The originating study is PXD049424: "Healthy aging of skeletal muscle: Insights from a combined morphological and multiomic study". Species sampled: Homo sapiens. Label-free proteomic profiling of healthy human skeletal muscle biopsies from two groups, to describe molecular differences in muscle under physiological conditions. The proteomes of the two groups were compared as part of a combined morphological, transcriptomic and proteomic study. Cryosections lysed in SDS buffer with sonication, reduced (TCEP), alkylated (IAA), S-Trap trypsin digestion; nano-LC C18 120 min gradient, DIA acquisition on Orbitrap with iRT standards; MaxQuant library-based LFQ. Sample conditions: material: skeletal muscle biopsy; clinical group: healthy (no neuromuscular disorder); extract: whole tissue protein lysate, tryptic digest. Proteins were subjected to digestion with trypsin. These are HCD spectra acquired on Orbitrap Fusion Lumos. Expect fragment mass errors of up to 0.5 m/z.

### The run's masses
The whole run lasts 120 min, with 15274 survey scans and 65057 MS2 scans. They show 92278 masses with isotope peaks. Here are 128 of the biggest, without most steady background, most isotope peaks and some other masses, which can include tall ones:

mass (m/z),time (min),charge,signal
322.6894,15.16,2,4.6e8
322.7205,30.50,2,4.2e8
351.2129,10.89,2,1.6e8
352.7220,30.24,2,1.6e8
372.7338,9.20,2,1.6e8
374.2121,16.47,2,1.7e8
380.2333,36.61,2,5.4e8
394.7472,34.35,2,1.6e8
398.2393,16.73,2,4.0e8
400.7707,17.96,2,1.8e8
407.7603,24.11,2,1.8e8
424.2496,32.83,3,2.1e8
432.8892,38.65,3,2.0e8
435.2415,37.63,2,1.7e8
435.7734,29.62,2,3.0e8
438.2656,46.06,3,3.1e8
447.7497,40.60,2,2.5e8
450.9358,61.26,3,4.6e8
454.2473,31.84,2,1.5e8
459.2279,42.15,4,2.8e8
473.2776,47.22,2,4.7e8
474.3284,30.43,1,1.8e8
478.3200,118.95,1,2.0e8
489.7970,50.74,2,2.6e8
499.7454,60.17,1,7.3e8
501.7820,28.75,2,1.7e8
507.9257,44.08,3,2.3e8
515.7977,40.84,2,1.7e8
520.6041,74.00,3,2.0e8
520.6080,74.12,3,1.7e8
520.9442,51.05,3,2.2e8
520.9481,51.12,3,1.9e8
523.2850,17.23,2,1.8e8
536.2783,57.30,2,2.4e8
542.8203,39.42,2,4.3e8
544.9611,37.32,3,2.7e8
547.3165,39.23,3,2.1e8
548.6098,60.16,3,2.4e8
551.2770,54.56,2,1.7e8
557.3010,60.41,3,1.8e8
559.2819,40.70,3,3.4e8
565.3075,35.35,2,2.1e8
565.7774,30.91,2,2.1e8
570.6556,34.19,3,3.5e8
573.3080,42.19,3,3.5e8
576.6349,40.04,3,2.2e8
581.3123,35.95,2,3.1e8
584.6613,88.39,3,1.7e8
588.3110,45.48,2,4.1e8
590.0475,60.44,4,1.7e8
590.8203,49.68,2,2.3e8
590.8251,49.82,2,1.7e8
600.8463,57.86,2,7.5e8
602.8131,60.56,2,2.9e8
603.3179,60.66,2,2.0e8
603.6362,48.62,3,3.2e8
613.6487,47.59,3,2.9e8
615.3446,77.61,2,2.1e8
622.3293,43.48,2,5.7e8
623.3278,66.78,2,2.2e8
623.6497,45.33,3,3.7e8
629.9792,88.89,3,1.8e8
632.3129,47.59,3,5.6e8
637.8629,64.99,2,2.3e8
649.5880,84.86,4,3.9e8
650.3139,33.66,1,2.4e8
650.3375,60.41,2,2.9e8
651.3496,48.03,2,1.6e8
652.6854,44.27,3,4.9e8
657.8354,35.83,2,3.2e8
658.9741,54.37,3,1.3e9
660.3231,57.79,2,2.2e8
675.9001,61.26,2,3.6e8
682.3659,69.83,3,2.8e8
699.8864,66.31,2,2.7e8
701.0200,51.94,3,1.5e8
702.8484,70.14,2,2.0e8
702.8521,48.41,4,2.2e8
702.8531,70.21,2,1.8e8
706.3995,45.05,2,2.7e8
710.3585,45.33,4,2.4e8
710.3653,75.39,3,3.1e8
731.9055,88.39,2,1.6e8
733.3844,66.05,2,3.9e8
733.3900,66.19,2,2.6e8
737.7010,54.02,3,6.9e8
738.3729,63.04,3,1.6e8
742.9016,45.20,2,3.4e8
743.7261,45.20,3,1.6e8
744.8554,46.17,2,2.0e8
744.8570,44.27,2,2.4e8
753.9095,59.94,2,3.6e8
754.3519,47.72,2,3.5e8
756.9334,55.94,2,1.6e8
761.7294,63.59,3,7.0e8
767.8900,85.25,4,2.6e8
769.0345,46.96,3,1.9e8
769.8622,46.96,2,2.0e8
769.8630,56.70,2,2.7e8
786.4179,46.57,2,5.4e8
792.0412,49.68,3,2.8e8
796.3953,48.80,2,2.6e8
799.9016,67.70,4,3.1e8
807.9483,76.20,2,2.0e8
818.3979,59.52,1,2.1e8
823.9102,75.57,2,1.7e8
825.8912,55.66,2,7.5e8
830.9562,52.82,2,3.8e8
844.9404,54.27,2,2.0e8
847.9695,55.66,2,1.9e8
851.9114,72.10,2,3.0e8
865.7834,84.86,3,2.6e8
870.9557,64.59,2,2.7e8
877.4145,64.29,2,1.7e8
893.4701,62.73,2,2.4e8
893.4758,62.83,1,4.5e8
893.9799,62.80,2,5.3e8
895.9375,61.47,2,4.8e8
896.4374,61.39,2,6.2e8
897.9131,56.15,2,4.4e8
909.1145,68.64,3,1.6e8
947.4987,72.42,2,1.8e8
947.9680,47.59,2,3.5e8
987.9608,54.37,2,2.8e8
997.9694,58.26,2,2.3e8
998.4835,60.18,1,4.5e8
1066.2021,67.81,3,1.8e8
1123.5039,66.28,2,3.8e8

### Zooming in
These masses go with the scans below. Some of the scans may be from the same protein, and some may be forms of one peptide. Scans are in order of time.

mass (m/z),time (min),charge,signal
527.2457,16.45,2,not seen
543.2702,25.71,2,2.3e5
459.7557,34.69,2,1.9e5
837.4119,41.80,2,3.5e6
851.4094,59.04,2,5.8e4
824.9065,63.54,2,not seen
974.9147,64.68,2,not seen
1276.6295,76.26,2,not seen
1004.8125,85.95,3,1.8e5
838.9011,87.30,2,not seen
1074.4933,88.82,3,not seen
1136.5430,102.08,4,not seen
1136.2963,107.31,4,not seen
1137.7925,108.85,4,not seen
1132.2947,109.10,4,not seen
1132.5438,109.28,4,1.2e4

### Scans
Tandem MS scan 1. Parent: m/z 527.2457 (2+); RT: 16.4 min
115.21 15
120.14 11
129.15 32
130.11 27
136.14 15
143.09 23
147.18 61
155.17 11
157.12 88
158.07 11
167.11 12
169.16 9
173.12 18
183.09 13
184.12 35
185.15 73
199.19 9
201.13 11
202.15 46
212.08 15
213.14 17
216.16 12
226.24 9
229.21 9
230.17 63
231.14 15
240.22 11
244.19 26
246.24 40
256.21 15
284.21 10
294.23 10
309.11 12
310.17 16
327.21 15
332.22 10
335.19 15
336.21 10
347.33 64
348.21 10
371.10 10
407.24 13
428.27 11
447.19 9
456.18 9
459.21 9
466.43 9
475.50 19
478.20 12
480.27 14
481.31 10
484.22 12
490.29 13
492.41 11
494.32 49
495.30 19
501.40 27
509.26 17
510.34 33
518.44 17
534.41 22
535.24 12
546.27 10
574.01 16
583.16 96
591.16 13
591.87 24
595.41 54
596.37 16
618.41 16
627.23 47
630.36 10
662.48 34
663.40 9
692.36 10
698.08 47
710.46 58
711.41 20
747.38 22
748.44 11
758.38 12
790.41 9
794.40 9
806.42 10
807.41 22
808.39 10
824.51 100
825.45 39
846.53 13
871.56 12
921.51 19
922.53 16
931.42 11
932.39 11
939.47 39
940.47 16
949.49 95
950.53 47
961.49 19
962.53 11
Peak labels: Imm-F = 120.14, y1-H2O = 129.15, y1 = 147.18, a2 = 202.15, b2-H2O = 212.08, b2-NH3 = 213.14, y2-NH3 = 229.21, b2 = 230.17, y2 = 246.24, b3-NH3 = 327.21, y3 = 347.33, b4 = 459.21, y4 = 494.32, y4+i = 495.30, parent-H2O^2 = 518.44, y5 = 595.41, y5+i = 596.37, y6 = 710.46, y6+i = 711.41, y7-H2O = 806.42, y7-NH3 = 807.41, y7 = 824.51, y7+i = 825.45, y8-H2O = 921.51, y8 = 939.47, y8+i = 940.47
Proposed peptide: NDNDTFTVK - 99%
Protein: Filamin-C (FLNC, Q14315) (or a close relative)

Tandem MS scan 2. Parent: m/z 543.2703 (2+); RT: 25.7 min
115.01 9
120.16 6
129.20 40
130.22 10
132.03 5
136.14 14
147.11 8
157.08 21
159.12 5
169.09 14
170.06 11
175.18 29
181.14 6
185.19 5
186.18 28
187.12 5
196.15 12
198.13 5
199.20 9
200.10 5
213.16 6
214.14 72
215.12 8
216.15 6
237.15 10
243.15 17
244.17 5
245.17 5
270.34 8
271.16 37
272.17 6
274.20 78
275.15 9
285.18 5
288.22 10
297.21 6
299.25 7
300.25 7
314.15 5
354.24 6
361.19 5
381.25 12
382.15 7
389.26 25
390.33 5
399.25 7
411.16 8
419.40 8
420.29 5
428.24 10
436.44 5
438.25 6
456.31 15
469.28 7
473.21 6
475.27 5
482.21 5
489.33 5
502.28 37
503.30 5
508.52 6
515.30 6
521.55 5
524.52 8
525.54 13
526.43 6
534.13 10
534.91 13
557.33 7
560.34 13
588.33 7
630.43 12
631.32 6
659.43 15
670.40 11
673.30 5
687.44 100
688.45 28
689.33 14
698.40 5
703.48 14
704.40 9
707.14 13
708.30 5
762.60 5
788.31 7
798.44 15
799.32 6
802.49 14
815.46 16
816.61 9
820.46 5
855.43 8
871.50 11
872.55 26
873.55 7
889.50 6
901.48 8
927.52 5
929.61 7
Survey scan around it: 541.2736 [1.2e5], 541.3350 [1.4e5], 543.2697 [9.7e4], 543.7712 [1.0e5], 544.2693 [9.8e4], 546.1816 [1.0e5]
Peak labels: a2 = 129.20, b2 = 157.08, y1 = 175.18, a3 = 186.18, b3-H2O = 196.15, b3 = 214.14, a4 = 243.15, b4 = 271.16, y2 = 274.20, b5-H2O = 381.25, y3 = 389.26, y3+i = 390.33, b5 = 399.25, b6-H2O = 438.25, b6 = 456.31, y4 = 502.28, y4+i = 503.30, y5 = 630.43, y5+i = 631.32, y6-NH3 = 670.40, y6 = 687.44, y6+i = 688.45, y7-NH3 = 798.44, y7-NH3+i = 799.32, y7 = 815.46, y7+i = 816.61, y8-NH3 = 855.43, y8 = 872.55, y8+i = 873.55, y9 = 929.61
Proposed peptide: [+27.9949]-GAGGQGQLDVR - 90%
Protein: Filamin-C (FLNC, Q14315)

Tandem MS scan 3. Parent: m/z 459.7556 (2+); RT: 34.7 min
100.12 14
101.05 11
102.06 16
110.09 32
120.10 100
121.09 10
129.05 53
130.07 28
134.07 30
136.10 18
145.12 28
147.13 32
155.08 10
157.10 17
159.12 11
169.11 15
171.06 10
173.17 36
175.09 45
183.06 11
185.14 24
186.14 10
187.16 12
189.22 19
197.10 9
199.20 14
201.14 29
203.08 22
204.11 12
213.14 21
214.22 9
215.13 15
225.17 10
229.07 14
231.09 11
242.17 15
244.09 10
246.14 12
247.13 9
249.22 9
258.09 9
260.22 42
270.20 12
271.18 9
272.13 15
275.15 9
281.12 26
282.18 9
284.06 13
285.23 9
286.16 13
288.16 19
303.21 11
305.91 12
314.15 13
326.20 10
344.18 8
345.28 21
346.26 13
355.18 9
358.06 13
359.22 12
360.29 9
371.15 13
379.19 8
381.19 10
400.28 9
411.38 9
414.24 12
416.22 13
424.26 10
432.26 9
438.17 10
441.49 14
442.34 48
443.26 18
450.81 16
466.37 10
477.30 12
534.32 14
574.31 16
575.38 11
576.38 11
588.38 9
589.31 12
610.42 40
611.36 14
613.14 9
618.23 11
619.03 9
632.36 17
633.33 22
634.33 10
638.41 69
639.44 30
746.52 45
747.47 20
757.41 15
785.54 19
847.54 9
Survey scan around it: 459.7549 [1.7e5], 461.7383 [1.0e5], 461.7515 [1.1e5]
Peak labels: Imm-F = 120.10, y1 = 134.07, a2 = 145.12, b2-H2O = 155.08, b2 = 173.17, y2 = 281.12, b3 = 286.16, b4-H2O or y7^2 = 424.26, b4 = 442.34, b4+i = 443.26, parent-H2O^2 = 450.81, y4 = 477.30, y5 = 633.33, y5+i = 634.33, b6 = 638.41, b6+i = 639.44, y6 = 746.52, y6+i = 747.47, b7 = 785.54, y7 = 847.54
Proposed peptide: ATIRPVFD - 99%
Protein: Filamin-C (FLNC, Q14315)

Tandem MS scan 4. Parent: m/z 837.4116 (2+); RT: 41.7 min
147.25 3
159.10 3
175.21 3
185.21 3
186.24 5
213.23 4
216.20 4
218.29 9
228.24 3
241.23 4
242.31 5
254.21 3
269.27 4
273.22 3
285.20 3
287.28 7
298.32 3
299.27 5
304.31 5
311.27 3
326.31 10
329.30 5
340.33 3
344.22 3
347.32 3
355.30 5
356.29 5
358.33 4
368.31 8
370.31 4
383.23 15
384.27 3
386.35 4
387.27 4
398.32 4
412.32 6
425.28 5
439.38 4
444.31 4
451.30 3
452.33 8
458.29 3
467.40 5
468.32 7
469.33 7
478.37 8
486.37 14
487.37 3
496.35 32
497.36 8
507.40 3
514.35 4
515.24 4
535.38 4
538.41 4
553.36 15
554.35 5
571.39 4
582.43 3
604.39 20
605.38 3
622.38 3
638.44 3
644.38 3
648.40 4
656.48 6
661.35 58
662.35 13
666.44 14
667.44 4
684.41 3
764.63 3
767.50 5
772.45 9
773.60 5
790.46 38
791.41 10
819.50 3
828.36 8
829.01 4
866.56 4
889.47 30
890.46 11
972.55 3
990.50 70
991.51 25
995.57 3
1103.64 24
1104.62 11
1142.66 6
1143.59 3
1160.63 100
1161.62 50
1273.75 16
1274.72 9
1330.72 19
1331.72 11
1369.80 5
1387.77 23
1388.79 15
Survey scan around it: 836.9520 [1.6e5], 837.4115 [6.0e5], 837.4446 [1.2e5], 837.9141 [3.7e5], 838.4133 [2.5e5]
Peak labels: y1 = 147.25, b3 = 186.24, y2 = 218.29, b4-H2O = 269.27, b4 = 287.28, b5-H2O = 326.31, y3-H2O = 329.30, b5 = 344.22, y3 = 347.32, b6-H2O = 383.23, b6-H2O+i = 384.27, a7 = 486.37, b7-H2O = 496.35, b7-H2O+i = 497.36, y4 = 507.40, b7 = 514.35, b8-H2O = 553.36, b8 = 571.39, y5 = 604.39, y5+i = 605.38, y6-NH3 = 644.38, a9 = 656.48, y6 = 661.35, y6+i = 662.35, b9-H2O = 666.44, b9-H2O+i = 667.44, b9 = 684.41, b10-H2O = 767.50, y7-H2O = 772.45, y7 = 790.46, y7+i = 791.41, parent-H2O^2 = 828.36, b11-H2O = 866.56, y8 = 889.47, y8+i = 890.46, y9-H2O = 972.55, y9 = 990.50, y9+i = 991.51, b12-H2O = 995.57, y10 = 1103.64, y10+i = 1104.62, y11-H2O = 1142.66, y11 = 1160.63, y11+i = 1161.62, y12 = 1273.75, y12+i = 1274.72, y13 = 1330.72, y13+i = 1331.72, y14-H2O = 1369.80, y14 = 1387.77, y14+i = 1388.79
Proposed peptide: GAGTGGLGLTVEGPC[+57.0215]EAK - 99%
Protein: Filamin-C (FLNC, Q14315) (or a close relative)

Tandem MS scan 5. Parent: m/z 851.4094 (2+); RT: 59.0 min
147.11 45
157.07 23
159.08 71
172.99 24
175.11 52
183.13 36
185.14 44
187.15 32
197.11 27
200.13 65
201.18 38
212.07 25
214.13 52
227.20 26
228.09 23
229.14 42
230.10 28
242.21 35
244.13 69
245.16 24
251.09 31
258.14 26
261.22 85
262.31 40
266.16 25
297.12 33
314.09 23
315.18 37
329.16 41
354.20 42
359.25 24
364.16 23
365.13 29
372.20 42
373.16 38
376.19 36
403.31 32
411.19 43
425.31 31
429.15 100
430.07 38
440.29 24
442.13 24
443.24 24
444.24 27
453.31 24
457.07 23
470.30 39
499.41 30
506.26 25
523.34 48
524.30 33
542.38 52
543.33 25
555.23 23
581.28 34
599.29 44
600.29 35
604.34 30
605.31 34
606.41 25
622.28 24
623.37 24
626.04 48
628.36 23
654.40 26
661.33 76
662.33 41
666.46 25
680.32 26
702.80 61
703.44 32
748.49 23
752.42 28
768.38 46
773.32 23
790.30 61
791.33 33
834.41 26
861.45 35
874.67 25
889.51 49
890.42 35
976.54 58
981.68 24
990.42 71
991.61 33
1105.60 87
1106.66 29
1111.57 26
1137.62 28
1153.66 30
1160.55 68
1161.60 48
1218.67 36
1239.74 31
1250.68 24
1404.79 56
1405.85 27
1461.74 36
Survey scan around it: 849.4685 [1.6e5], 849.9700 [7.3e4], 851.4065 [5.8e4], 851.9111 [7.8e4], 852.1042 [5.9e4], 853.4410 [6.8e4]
Relative to scan 4, the neutral mass is about 28.00 Da heavier. Recurring here: that scan's y1, y5, y6, y7, y8, y9 and y11. Shifted by that mass: that scan's b3 to 214.13, b4 to 315.18, b5 to 372.20, b7 to 542.38, b8 to 599.29.
Peak labels: y1 = 147.11, b2 = 157.07, y2-H2O = 200.13, b3 = 214.13, b4-H2O = 297.12, b4 = 315.18, b5 = 372.20, b6-H2O = 411.19, b6 = 429.15, b6+i = 430.07, b7 = 542.38, b7+i = 543.33, b8-H2O or y11^2 = 581.28, b8 = 599.29, y5 = 604.34, y12-H2O^2 = 628.36, y6 = 661.33, y6+i = 662.33, y7-NH3 or y16^2 = 773.32, y7 = 790.30, y7+i = 791.33, y8 = 889.51, y8+i = 890.42, y9 = 990.42, y9+i = 991.61, y11 = 1160.55, y11+i = 1161.60
Proposed peptide: [+27.9949]-GAGTGGLGLTVEGPC[+57.0215]EAK - 90%
Protein: Filamin-C (FLNC, Q14315) (or a close relative)

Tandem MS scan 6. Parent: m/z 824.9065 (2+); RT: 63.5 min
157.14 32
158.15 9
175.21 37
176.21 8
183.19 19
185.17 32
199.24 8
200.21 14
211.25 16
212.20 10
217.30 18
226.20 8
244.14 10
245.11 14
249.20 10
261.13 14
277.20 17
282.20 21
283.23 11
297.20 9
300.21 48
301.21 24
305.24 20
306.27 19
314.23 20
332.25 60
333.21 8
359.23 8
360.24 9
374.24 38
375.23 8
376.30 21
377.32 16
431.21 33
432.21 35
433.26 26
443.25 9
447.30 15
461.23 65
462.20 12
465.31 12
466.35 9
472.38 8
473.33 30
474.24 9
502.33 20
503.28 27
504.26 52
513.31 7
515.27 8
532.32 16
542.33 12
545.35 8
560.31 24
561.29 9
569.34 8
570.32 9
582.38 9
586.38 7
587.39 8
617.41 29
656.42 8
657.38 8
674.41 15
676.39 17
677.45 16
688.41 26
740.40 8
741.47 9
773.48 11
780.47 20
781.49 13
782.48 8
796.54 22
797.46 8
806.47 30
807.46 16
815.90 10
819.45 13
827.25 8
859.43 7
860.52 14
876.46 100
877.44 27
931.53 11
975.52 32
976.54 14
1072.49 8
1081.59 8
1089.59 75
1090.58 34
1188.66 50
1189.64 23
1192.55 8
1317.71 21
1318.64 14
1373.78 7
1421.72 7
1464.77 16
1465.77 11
Peak labels: a2 = 157.14, b2 = 185.17, y2-NH3 = 244.14, y2 = 261.13, b3-H2O or y3-H2O = 314.23, y3 or b3 = 332.25, b4-H2O = 443.25, y4 = 447.30, b4 = 461.23, b4+i = 462.20, y5 = 504.26, a5 = 532.32, b5-H2O = 542.33, y11^2 = 545.35, b5 = 560.31, b5+i = 561.29, y6 = 617.41, b6-H2O = 656.42, b6 = 674.41, y7 = 688.41, b7 = 773.48, parent-H2O^2 = 815.90, y8 = 819.45, y9-NH3 = 859.43, y9 = 876.46, y9+i = 877.44, y10 = 975.52, y10+i = 976.54, y11 = 1089.59, y11+i = 1090.58, y12 = 1188.66, y12+i = 1189.64, y13 or b13 = 1317.71, y14 = 1464.77, y14+i = 1465.77
Proposed peptide: SPFEVNVGMALGDANK - 99%
Protein: Filamin-C (FLNC, Q14315)

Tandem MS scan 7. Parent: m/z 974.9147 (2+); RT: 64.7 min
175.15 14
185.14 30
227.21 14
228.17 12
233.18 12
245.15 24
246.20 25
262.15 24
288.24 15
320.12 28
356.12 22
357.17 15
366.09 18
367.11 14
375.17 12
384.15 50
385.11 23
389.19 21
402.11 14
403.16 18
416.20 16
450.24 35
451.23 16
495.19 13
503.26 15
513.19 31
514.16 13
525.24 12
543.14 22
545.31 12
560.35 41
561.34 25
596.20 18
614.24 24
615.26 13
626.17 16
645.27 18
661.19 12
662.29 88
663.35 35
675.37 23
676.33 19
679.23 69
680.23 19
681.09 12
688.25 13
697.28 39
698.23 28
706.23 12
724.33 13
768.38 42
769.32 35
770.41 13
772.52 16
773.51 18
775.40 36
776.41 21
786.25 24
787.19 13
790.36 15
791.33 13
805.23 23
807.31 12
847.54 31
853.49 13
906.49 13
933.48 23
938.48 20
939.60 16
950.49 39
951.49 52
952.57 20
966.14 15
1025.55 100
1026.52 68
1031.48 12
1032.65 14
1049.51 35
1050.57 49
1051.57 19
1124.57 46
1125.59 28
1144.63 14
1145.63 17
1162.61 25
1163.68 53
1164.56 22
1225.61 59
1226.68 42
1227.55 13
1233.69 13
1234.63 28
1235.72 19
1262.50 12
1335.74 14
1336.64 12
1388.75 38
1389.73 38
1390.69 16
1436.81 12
Peak labels: y1 = 175.15, b3 = 288.24, a4 = 375.17, b4 = 403.16, y4 = 450.24, y9^2 = 513.19, b6-H2O = 543.14, y6-NH3 = 645.27, y6 = 662.29, y6+i = 663.35, b7-H2O = 706.23, b7 = 724.33, y7 = 775.40, y7+i = 776.41, b8-H2O = 807.31, y8 = 938.48, parent-H2O^2 = 966.14, y9 = 1025.55, y9+i = 1026.52, y10 = 1124.57, y10+i = 1125.59, y11 = 1225.61, y11+i = 1226.68, y12 = 1388.75, y12+i = 1389.73
Proposed peptide: DN[+0.9840]GDGTYTVSYLPDMSGR - 90%
Protein: Filamin-C (FLNC, Q14315)

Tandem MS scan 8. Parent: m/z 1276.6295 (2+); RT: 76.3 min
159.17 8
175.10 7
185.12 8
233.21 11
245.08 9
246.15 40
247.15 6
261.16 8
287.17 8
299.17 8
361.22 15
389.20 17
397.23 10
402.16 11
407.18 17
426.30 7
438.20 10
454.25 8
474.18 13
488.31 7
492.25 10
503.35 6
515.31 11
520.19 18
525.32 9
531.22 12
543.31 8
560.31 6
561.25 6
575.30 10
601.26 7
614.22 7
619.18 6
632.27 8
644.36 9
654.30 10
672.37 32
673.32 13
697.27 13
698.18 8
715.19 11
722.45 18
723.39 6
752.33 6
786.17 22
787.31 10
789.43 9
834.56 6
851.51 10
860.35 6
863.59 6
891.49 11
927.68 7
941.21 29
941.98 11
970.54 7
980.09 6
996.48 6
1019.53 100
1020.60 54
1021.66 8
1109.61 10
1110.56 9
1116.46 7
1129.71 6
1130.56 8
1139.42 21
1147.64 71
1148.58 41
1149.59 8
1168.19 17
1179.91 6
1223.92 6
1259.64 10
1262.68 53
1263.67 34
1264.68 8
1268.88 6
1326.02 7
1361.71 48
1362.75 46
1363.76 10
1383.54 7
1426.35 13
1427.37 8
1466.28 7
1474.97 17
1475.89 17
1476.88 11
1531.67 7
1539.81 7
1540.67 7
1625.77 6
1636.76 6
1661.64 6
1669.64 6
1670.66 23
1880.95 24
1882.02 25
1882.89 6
Peak labels: y1 = 175.10, y2 = 246.15, y3 = 361.22, a5 = 402.16, y4 = 474.18, a6 = 515.31, b6-H2O = 525.32, b6 = 543.31, y5 = 575.30, a7 = 644.36, b7-H2O = 654.30, b7 = 672.37, b7+i = 673.32, y6 = 722.45, y6+i = 723.39, y7-NH3 = 834.56, y7 = 851.51, b10 = 927.68, y17^2 = 941.21, y18-H2O^2 = 996.48, y9 = 1019.53, y9+i = 1020.60, y10-H2O = 1129.71, y21^2 = 1139.42, y10 = 1147.64, y10+i = 1148.58, y11 = 1262.68, y11+i = 1263.67, y12 = 1361.71, y12+i = 1362.75, y13 = 1474.97, y13+i = 1475.89, y14 = 1625.77, y17 = 1880.95, y17+i = 1882.02
Proposed peptide: AFGPGLEPTGC[+47.9847]IVDKPAEFTIDAR - 90%
Protein: Filamin-C (FLNC, Q14315)

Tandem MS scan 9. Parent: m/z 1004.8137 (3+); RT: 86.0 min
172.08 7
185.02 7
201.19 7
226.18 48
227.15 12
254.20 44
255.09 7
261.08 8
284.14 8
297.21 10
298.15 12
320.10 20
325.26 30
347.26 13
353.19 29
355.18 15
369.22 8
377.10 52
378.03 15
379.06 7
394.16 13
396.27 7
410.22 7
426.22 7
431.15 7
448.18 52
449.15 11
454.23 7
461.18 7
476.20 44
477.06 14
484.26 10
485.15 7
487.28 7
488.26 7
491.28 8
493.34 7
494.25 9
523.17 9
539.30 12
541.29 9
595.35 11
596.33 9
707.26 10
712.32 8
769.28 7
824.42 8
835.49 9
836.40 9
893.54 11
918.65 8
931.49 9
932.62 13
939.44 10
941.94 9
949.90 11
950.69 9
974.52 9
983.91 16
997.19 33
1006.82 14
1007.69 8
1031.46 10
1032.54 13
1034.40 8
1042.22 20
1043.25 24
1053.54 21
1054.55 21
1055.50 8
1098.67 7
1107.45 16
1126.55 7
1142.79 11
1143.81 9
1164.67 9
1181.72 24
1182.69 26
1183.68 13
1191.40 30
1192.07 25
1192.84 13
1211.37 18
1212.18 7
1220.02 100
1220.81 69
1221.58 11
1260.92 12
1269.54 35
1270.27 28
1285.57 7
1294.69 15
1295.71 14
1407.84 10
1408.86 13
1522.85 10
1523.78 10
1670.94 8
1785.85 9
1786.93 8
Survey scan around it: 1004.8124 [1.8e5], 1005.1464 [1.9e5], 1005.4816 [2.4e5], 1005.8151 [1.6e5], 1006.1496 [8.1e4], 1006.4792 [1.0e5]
Against scan 1, the neutral mass is about 1958.94 Da heavier. Recurring here: that scan's y3, y4, y5, y7 and y8.
Peak labels: y5^2 = 298.15, b3 = 320.10, y3 = 347.26, b4 = 377.10, b4+i = 378.03, a5 = 448.18, b5 = 476.20, b5+i = 477.06, y4 = 494.25, y5 = 595.35, b8-NH3 = 712.32, y7 = 824.42, y14^2 = 835.49, y8 = 939.44, y16^2 = 949.90, y9 = 1053.54, y19^2 = 1107.45, y20^2 = 1142.79, y10 = 1181.72, y21^2 = 1191.40, y22^2 = 1220.02, y23^2 = 1269.54, y11 = 1294.69, y11+i = 1295.71, y12 = 1407.84, y13 = 1522.85, y13+i = 1523.78
Proposed peptide: C[+47.9847]APGVVGPAEADIDFDIIKNDNDTFTVK - 85% or other - 15%
Protein: Filamin-C (FLNC, Q14315)

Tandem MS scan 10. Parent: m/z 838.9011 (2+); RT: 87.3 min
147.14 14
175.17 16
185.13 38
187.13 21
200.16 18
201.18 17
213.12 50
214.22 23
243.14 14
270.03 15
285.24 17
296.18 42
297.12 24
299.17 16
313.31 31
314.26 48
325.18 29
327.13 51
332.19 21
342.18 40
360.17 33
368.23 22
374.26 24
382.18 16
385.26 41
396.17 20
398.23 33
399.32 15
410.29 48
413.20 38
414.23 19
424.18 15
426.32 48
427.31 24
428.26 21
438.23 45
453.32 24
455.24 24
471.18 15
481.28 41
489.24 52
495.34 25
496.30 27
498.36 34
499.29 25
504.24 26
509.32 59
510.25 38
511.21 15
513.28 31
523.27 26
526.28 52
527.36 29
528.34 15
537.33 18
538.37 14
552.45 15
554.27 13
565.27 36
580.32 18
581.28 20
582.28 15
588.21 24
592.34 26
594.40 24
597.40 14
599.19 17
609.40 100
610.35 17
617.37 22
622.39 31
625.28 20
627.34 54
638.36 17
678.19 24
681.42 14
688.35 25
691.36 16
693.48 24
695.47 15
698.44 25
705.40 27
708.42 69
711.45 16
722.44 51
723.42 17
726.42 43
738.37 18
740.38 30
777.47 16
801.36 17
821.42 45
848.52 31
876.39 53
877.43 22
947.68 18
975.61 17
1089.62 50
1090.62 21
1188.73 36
Relative to scan 6, the neutral mass is about 27.99 Da heavier. Shared peaks include scan 6's y5, y6, y7, y9, y10, y11 and y12. Shifted by that mass: scan 6's b2 to 213.12, b4 to 489.24, b5 to 588.21, b7 to 801.36.
Peak labels: y1 = 147.14, a2 = 185.13, b2 = 213.12, y2-H2O = 243.14, y3-H2O = 314.26, y3 or a3 = 332.19, b3-H2O = 342.18, b3 = 360.17, y8^2 = 410.29, b4-H2O = 471.18, b4 = 489.24, y5 = 504.24, b5 = 588.21, y6 = 617.37, y7 = 688.35, b7 = 801.36, y9 = 876.39, y9+i = 877.43, y10 = 975.61, y11 = 1089.62, y11+i = 1090.62, y12 = 1188.73
Proposed peptide: [+27.9949]-SPFEVNVGMALGDANK - 70% or S[+27.9949]PFEVNVGMALGDANK - 10% or other - 20%
Positional isomers that this scan does not fully resolve.
Protein: Filamin-C (FLNC, Q14315), if the peptide is right

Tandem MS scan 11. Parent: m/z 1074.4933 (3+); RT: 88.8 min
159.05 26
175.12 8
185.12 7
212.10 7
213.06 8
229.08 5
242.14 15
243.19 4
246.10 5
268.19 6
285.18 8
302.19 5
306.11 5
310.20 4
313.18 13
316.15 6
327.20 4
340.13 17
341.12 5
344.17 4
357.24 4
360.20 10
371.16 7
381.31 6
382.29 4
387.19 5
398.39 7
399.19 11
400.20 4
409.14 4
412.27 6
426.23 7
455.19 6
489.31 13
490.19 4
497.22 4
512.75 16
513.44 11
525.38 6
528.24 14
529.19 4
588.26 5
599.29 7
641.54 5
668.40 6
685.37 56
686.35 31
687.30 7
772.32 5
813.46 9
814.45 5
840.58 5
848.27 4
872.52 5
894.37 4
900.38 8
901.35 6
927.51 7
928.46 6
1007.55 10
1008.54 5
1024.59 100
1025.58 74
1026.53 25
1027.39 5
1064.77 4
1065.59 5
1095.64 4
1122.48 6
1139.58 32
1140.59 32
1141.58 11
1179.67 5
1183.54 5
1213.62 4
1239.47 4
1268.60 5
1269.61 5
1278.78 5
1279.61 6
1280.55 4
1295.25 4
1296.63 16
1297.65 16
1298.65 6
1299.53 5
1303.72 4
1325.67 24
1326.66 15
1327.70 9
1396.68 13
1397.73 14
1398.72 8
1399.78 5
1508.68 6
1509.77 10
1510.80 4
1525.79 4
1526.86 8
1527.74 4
Peak labels: Imm-W = 159.05, y1 = 175.12, b2 = 185.12, b3 = 242.14, y2 = 246.10, b4 = 313.18, y3 = 360.20, b5 = 426.23, y4 = 489.31, y4+i = 490.19, y9^2 = 512.75, b6 = 525.38, y5 = 588.26, y6-NH3 = 668.40, y6 = 685.37, y6+i = 686.35, y7 = 813.46, y7+i = 814.45, y8 = 927.51, b11-H2O or y9-NH3 = 1007.55, y9 = 1024.59, y10 = 1139.58, y11 = 1325.67, y11+i = 1326.66, y12 = 1396.68, y13-NH3 = 1508.68, y13 = 1525.79
Proposed peptide: ALGALVDNCAPGLCPDWEAWDPNQPVENAR - 99%
Protein: Filamin-C (FLNC, Q14315)

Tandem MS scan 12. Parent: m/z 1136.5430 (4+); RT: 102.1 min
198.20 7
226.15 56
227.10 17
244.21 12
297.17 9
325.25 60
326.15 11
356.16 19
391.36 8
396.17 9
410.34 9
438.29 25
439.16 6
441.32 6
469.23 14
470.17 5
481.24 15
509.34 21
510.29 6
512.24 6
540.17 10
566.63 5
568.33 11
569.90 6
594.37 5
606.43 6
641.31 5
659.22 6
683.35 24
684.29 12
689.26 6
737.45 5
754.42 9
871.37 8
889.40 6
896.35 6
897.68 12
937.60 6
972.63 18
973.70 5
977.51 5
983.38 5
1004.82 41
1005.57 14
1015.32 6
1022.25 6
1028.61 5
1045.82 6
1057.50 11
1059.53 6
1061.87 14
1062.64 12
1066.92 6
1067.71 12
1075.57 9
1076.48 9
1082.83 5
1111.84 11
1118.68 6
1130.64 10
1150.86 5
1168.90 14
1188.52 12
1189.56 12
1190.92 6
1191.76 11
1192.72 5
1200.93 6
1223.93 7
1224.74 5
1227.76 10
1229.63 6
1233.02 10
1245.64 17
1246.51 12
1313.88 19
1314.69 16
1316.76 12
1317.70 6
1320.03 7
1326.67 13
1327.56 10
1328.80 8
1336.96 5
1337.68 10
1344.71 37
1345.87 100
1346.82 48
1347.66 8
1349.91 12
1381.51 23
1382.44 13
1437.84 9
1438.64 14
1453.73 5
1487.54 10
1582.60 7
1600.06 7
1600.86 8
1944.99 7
Peak labels: y2-H2O = 226.15, y2 = 244.21, y3 = 391.36, y5 = 606.43, b6-H2O = 641.31, b8-H2O = 871.37, b8 = 889.40, y17^2 = 1004.82, b9-H2O = 1057.50, b9 = 1075.57, y9 = 1130.64, y20^2 = 1168.90, b10 = 1188.52, y10 = 1229.63, y21^2 = 1233.02, b11 = 1245.64, b11+i = 1246.51, y11 or b24^2 = 1316.76, b12-H2O = 1326.67, b12-H2O+i = 1327.56, b12 = 1344.71, y23^2 = 1345.87, y25^2 = 1438.64, y12 = 1453.73
Proposed peptide: EAMQQADDWLGVPQVIAPEEIVDPN[+0.9840]VDEHSVM[+15.9949]TYLSQFPK - 50% or EAMQQADDWLGVPQVIAPEEIVDPNVDEHSVM[+15.9949]TYLSQFPK via the M+1 peak - 35% or other - 15%
Deamidation and a 13C precursor both add about 1 Da.
Protein: Filamin-C (FLNC, Q14315)

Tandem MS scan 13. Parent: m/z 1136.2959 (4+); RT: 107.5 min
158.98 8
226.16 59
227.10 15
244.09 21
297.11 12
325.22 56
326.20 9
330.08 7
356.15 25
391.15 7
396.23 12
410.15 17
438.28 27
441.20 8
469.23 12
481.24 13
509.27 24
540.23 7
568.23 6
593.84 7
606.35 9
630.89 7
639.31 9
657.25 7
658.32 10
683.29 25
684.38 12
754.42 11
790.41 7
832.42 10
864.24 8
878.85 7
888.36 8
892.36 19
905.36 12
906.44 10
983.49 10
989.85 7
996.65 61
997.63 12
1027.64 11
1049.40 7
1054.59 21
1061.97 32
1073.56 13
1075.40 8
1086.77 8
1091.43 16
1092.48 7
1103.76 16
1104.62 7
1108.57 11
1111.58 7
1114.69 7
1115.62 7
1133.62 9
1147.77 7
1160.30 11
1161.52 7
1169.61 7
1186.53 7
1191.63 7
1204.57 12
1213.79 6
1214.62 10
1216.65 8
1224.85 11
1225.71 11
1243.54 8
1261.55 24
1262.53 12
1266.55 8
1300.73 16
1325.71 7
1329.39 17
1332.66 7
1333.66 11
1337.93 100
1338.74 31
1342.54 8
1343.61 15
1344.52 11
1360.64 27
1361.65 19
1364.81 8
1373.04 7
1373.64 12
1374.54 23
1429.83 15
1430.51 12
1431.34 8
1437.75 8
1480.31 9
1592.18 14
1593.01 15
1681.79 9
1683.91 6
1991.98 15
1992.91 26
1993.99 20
Peak labels: Imm-W = 158.98, y2-H2O = 226.16, y2 = 244.09, b3-H2O = 330.08, y3 = 391.15, y5 = 606.35, b6-H2O = 657.25, b6-NH3 = 658.32, b7 = 790.41, b8-NH3 = 888.36, y23^3 = 892.36, b8 = 905.36, y8 = 983.49, y17^2 = 996.65, y28^3 = 1061.97, b9 = 1091.43, b9+i = 1092.48, y19^2 or b20-H2O^2 = 1103.76, y9 = 1114.69, y20^2 or b21-H2O^2 = 1160.30, b10-H2O = 1186.53, b10 = 1204.57, y10 = 1213.79, y21^2 = 1224.85, b11-H2O = 1243.54, b11 = 1261.55, b11+i = 1262.53, y11 = 1300.73, a12 = 1332.66, y23^2 = 1337.93, b12-H2O = 1342.54, b12-NH3 = 1343.61, b12-NH3+i = 1344.52, b12 = 1360.64, b12+i = 1361.65, y24^2 = 1373.64, y25^2 = 1429.83, y12 = 1437.75, y28^2 = 1592.18, y14 = 1681.79, y17 = 1991.98
Proposed peptide: EAM[+15.9949]QQADDWLGVPQVIAPEEIVDPNVDEHSVMTYLSQFPK - 99%
Protein: Filamin-C (FLNC, Q14315)

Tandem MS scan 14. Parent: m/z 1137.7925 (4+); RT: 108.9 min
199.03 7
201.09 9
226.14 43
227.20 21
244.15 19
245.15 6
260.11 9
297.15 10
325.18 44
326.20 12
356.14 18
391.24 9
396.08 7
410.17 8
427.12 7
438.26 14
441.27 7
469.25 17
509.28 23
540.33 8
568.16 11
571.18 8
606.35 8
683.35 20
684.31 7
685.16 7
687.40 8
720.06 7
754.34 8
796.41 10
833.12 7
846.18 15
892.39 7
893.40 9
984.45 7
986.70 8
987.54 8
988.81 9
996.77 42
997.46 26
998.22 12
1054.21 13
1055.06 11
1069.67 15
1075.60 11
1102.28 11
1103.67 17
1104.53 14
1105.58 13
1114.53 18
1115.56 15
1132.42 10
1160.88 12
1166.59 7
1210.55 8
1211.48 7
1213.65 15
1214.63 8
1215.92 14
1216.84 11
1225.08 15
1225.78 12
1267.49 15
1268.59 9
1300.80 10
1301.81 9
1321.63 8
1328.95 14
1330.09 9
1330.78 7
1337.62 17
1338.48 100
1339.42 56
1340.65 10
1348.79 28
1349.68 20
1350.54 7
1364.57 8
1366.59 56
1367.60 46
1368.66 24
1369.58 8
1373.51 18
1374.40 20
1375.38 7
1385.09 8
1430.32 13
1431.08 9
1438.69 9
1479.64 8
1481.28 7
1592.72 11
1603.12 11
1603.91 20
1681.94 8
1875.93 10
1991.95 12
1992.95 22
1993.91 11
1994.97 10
Relative to scan 13, this peptide measures about 5.99 Da heavier. The peaks in common include that scan's y11, y14, y17, y17^2, y21^2, y23^2, y23^3 and y24^2. Shifted by that mass: that scan's b10 to 1210.55, b11 to 1267.49, b12 to 1366.59.
Peak labels: b2 = 201.09, y2-H2O = 226.14, y2 = 244.15, y4^2 = 260.11, y3 = 391.24, b5-NH3 = 571.18, y5 = 606.35, b7 or b14^2 = 796.41, y23^3 = 892.39, y26^3 or b18^2 = 986.70, y17^2 = 996.77, y18^2 = 1054.21, y19^2 = 1103.67, y9 = 1114.53, b10 = 1210.55, b10+i = 1211.48, y10 = 1213.65, y10+i = 1214.63, y21^2 = 1225.08, b11 = 1267.49, b11+i = 1268.59, y11 = 1300.80, y11+i = 1301.81, y23^2 = 1337.62, a12 = 1338.48, b12 = 1366.59, b12+i = 1367.60, y24^2 = 1373.51, b25^2 = 1385.09, y26^2 = 1479.64, y14 = 1681.94, y17 = 1991.95
Proposed peptide: EAMQQADDWLGVPQVIAPEEIVDPNVDEHSVMTYLSQFPK + a sodium ion in place of a proton (+21.982 Da) (site open) - 90%
Protein: Filamin-C (FLNC, Q14315)

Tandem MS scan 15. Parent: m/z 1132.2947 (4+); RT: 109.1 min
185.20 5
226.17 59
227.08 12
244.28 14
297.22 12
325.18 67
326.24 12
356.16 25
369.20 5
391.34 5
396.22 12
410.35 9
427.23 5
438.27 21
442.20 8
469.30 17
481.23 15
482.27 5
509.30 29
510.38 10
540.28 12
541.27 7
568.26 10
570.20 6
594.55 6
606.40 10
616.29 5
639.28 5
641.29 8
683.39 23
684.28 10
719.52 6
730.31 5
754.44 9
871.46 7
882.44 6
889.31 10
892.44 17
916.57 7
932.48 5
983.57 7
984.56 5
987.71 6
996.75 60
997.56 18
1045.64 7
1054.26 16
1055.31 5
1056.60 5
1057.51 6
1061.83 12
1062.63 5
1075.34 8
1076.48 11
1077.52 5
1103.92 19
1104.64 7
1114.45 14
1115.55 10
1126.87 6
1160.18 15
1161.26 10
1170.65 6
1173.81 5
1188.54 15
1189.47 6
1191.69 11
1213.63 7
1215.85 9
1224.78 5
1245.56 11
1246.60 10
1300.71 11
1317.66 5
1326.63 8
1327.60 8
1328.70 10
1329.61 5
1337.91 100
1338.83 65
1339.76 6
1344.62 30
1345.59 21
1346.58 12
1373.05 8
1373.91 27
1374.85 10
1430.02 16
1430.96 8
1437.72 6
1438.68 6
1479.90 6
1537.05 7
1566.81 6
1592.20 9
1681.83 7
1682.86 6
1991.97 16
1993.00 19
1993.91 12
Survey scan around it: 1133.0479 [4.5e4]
Against scan 13, the neutral mass is about 16.00 Da lighter. Shared peaks include that scan's y17, y17^2, y21^2, y23^2, y23^3, y25^2, y28^2 and y28^3. Moved by the same mass: that scan's b8 to 889.31, b9 to 1075.34, b10 to 1188.54, b11 to 1245.56, b12 to 1344.62.
Peak labels: y2-H2O = 226.17, y2 = 244.28, y3 = 391.34, b4-H2O = 442.20, b5-H2O = 570.20, y5 = 606.40, b6-H2O = 641.29, y7 = 882.44, b8 = 889.31, y23^3 = 892.44, y8 = 983.57, y8+i = 984.56, y17^2 = 996.75, y18^2 = 1054.26, b9-H2O = 1057.51, y28^3 = 1061.83, b9 = 1075.34, b20^2 = 1104.64, y9 = 1114.45, y9+i = 1115.55, y20^2 = 1160.18, b10 = 1188.54, b10+i = 1189.47, y10 = 1213.63, y21^2 = 1224.78, b11 = 1245.56, b11+i = 1246.60, y11 = 1300.71, b12-H2O = 1326.63, y23-H2O^2 = 1328.70, y23^2 = 1337.91, b12 = 1344.62, b12+i = 1345.59, b25^2 = 1373.91, y25^2 = 1430.02, y12 = 1437.72, y12+i = 1438.68, y13 = 1566.81, y28^2 = 1592.20, y14 = 1681.83, y14+i = 1682.86, y17 = 1991.97, y17+i = 1993.00
Proposed peptide: EAMQQADDWLGVPQVIAPEEIVDPNVDEHSVMTYLSQFPK - 99%
Protein: Filamin-C (FLNC, Q14315)

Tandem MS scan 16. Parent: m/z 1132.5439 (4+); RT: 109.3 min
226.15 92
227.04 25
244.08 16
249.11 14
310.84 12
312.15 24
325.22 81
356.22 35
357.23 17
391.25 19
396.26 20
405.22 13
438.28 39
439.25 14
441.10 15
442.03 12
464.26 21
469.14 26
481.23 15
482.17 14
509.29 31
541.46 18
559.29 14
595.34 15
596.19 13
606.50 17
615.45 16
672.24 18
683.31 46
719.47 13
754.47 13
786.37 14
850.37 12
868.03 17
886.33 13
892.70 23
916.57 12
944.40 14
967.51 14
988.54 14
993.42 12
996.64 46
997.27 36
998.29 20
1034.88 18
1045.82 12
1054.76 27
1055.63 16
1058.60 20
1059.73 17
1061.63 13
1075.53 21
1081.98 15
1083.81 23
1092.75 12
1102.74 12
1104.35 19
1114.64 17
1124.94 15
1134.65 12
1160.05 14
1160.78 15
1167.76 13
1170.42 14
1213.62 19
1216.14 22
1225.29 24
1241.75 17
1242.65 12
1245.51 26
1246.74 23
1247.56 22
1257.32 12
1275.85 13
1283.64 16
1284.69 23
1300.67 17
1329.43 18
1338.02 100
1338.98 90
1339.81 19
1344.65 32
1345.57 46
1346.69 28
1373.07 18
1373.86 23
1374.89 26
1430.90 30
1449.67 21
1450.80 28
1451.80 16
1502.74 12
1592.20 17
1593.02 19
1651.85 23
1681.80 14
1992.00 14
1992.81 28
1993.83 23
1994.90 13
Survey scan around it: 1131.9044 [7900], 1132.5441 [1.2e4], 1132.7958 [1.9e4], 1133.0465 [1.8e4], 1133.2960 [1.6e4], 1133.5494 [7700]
Peak labels: y2-H2O = 226.15, y2 = 244.08, y3 = 391.25, y5 = 606.50, y6 = 719.47, y23^3 = 892.70, y17^2 = 997.27, y18^2 = 1054.76, b9 = 1075.53, y19^2 or b20^2 = 1104.35, y9 = 1114.64, y20^2 = 1160.78, b10-H2O = 1170.42, y10 = 1213.62, y21^2 = 1225.29, b11 = 1245.51, y11-NH3 = 1283.64, y11 = 1300.67, y23^2 = 1338.02, b12 = 1344.65, y24^2 = 1373.86, y28^2 = 1592.20, y14 = 1681.80, y17 = 1992.81, y17+i = 1993.83
Proposed peptide: EAMQQADDWLGVPQVIAPEEIVDPN[+0.9840]VDEHSVMTYLSQFPK - 45% or EAMQQADDWLGVPQVIAPEEIVDPNVDEHSVMTYLSQFPK via the M+1 peak - 30% or EAMQQADDWLGVPQ[+0.9840]VIAPEEIVDPNVDEHSVMTYLSQFPK - 5% or other - 20%
Protein: Filamin-C (FLNC, Q14315), if the peptide is right

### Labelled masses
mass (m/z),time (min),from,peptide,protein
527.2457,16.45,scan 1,NDNDTFTVK,FLNC (or a close relative)
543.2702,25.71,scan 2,[+27.9949]-GAGGQGQLDVR,FLNC
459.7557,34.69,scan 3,ATIRPVFD,FLNC
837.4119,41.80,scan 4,GAGTGGLGLTVEGPC[+57.0215]EAK,FLNC (or a close relative)
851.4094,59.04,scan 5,[+27.9949]-GAGTGGLGLTVEGPC[+57.0215]EAK,FLNC (or a close relative)
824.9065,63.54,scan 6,SPFEVNVGMALGDANK,FLNC
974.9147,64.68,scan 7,DN[+0.9840]GDGTYTVSYLPDMSGR,FLNC
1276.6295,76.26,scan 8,AFGPGLEPTGC[+47.9847]IVDKPAEFTIDAR,FLNC
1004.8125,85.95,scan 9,C[+47.9847]APGVVGPAEADIDFDIIKNDNDTFTVK,FLNC
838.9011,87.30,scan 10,[+27.9949]-SPFEVNVGMALGDANK (uncertain),"FLNC, if the peptide is right"
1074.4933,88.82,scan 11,ALGALVDNCAPGLCPDWEAWDPNQPVENAR,FLNC
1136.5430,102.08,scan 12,EAMQQADDWLGVPQVIAPEEIVDPN[+0.9840]VDEHSVM[+15.9949]TYLSQFPK (uncertain),FLNC
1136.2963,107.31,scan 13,EAM[+15.9949]QQADDWLGVPQVIAPEEIVDPNVDEHSVMTYLSQFPK,FLNC
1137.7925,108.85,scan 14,"EAMQQADDWLGVPQVIAPEEIVDPNVDEHSVMTYLSQFPK plus a sodium ion in place of a proton (+21.982 Da), site not determined",FLNC
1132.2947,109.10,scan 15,EAMQQADDWLGVPQVIAPEEIVDPNVDEHSVMTYLSQFPK,FLNC
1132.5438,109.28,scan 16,EAMQQADDWLGVPQVIAPEEIVDPN[+0.9840]VDEHSVMTYLSQFPK (only a guess),"FLNC, if the peptide is right"

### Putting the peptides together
- Scans 1, 2, 3, 4, 5, 6, 7, 8, 9, 11, 12, 13, 14 and 15: 10 peptides of Filamin-C (FLNC, Q14315). These scans cover residues 190-259, 362-377, 672-695, 805-832, 992-1002, 1089-1106, 1147-1154 and 1592-1609 of its 2725 residues. 2 of the peptides could also come from a close relative. Scans 10 and 16 may belong here too.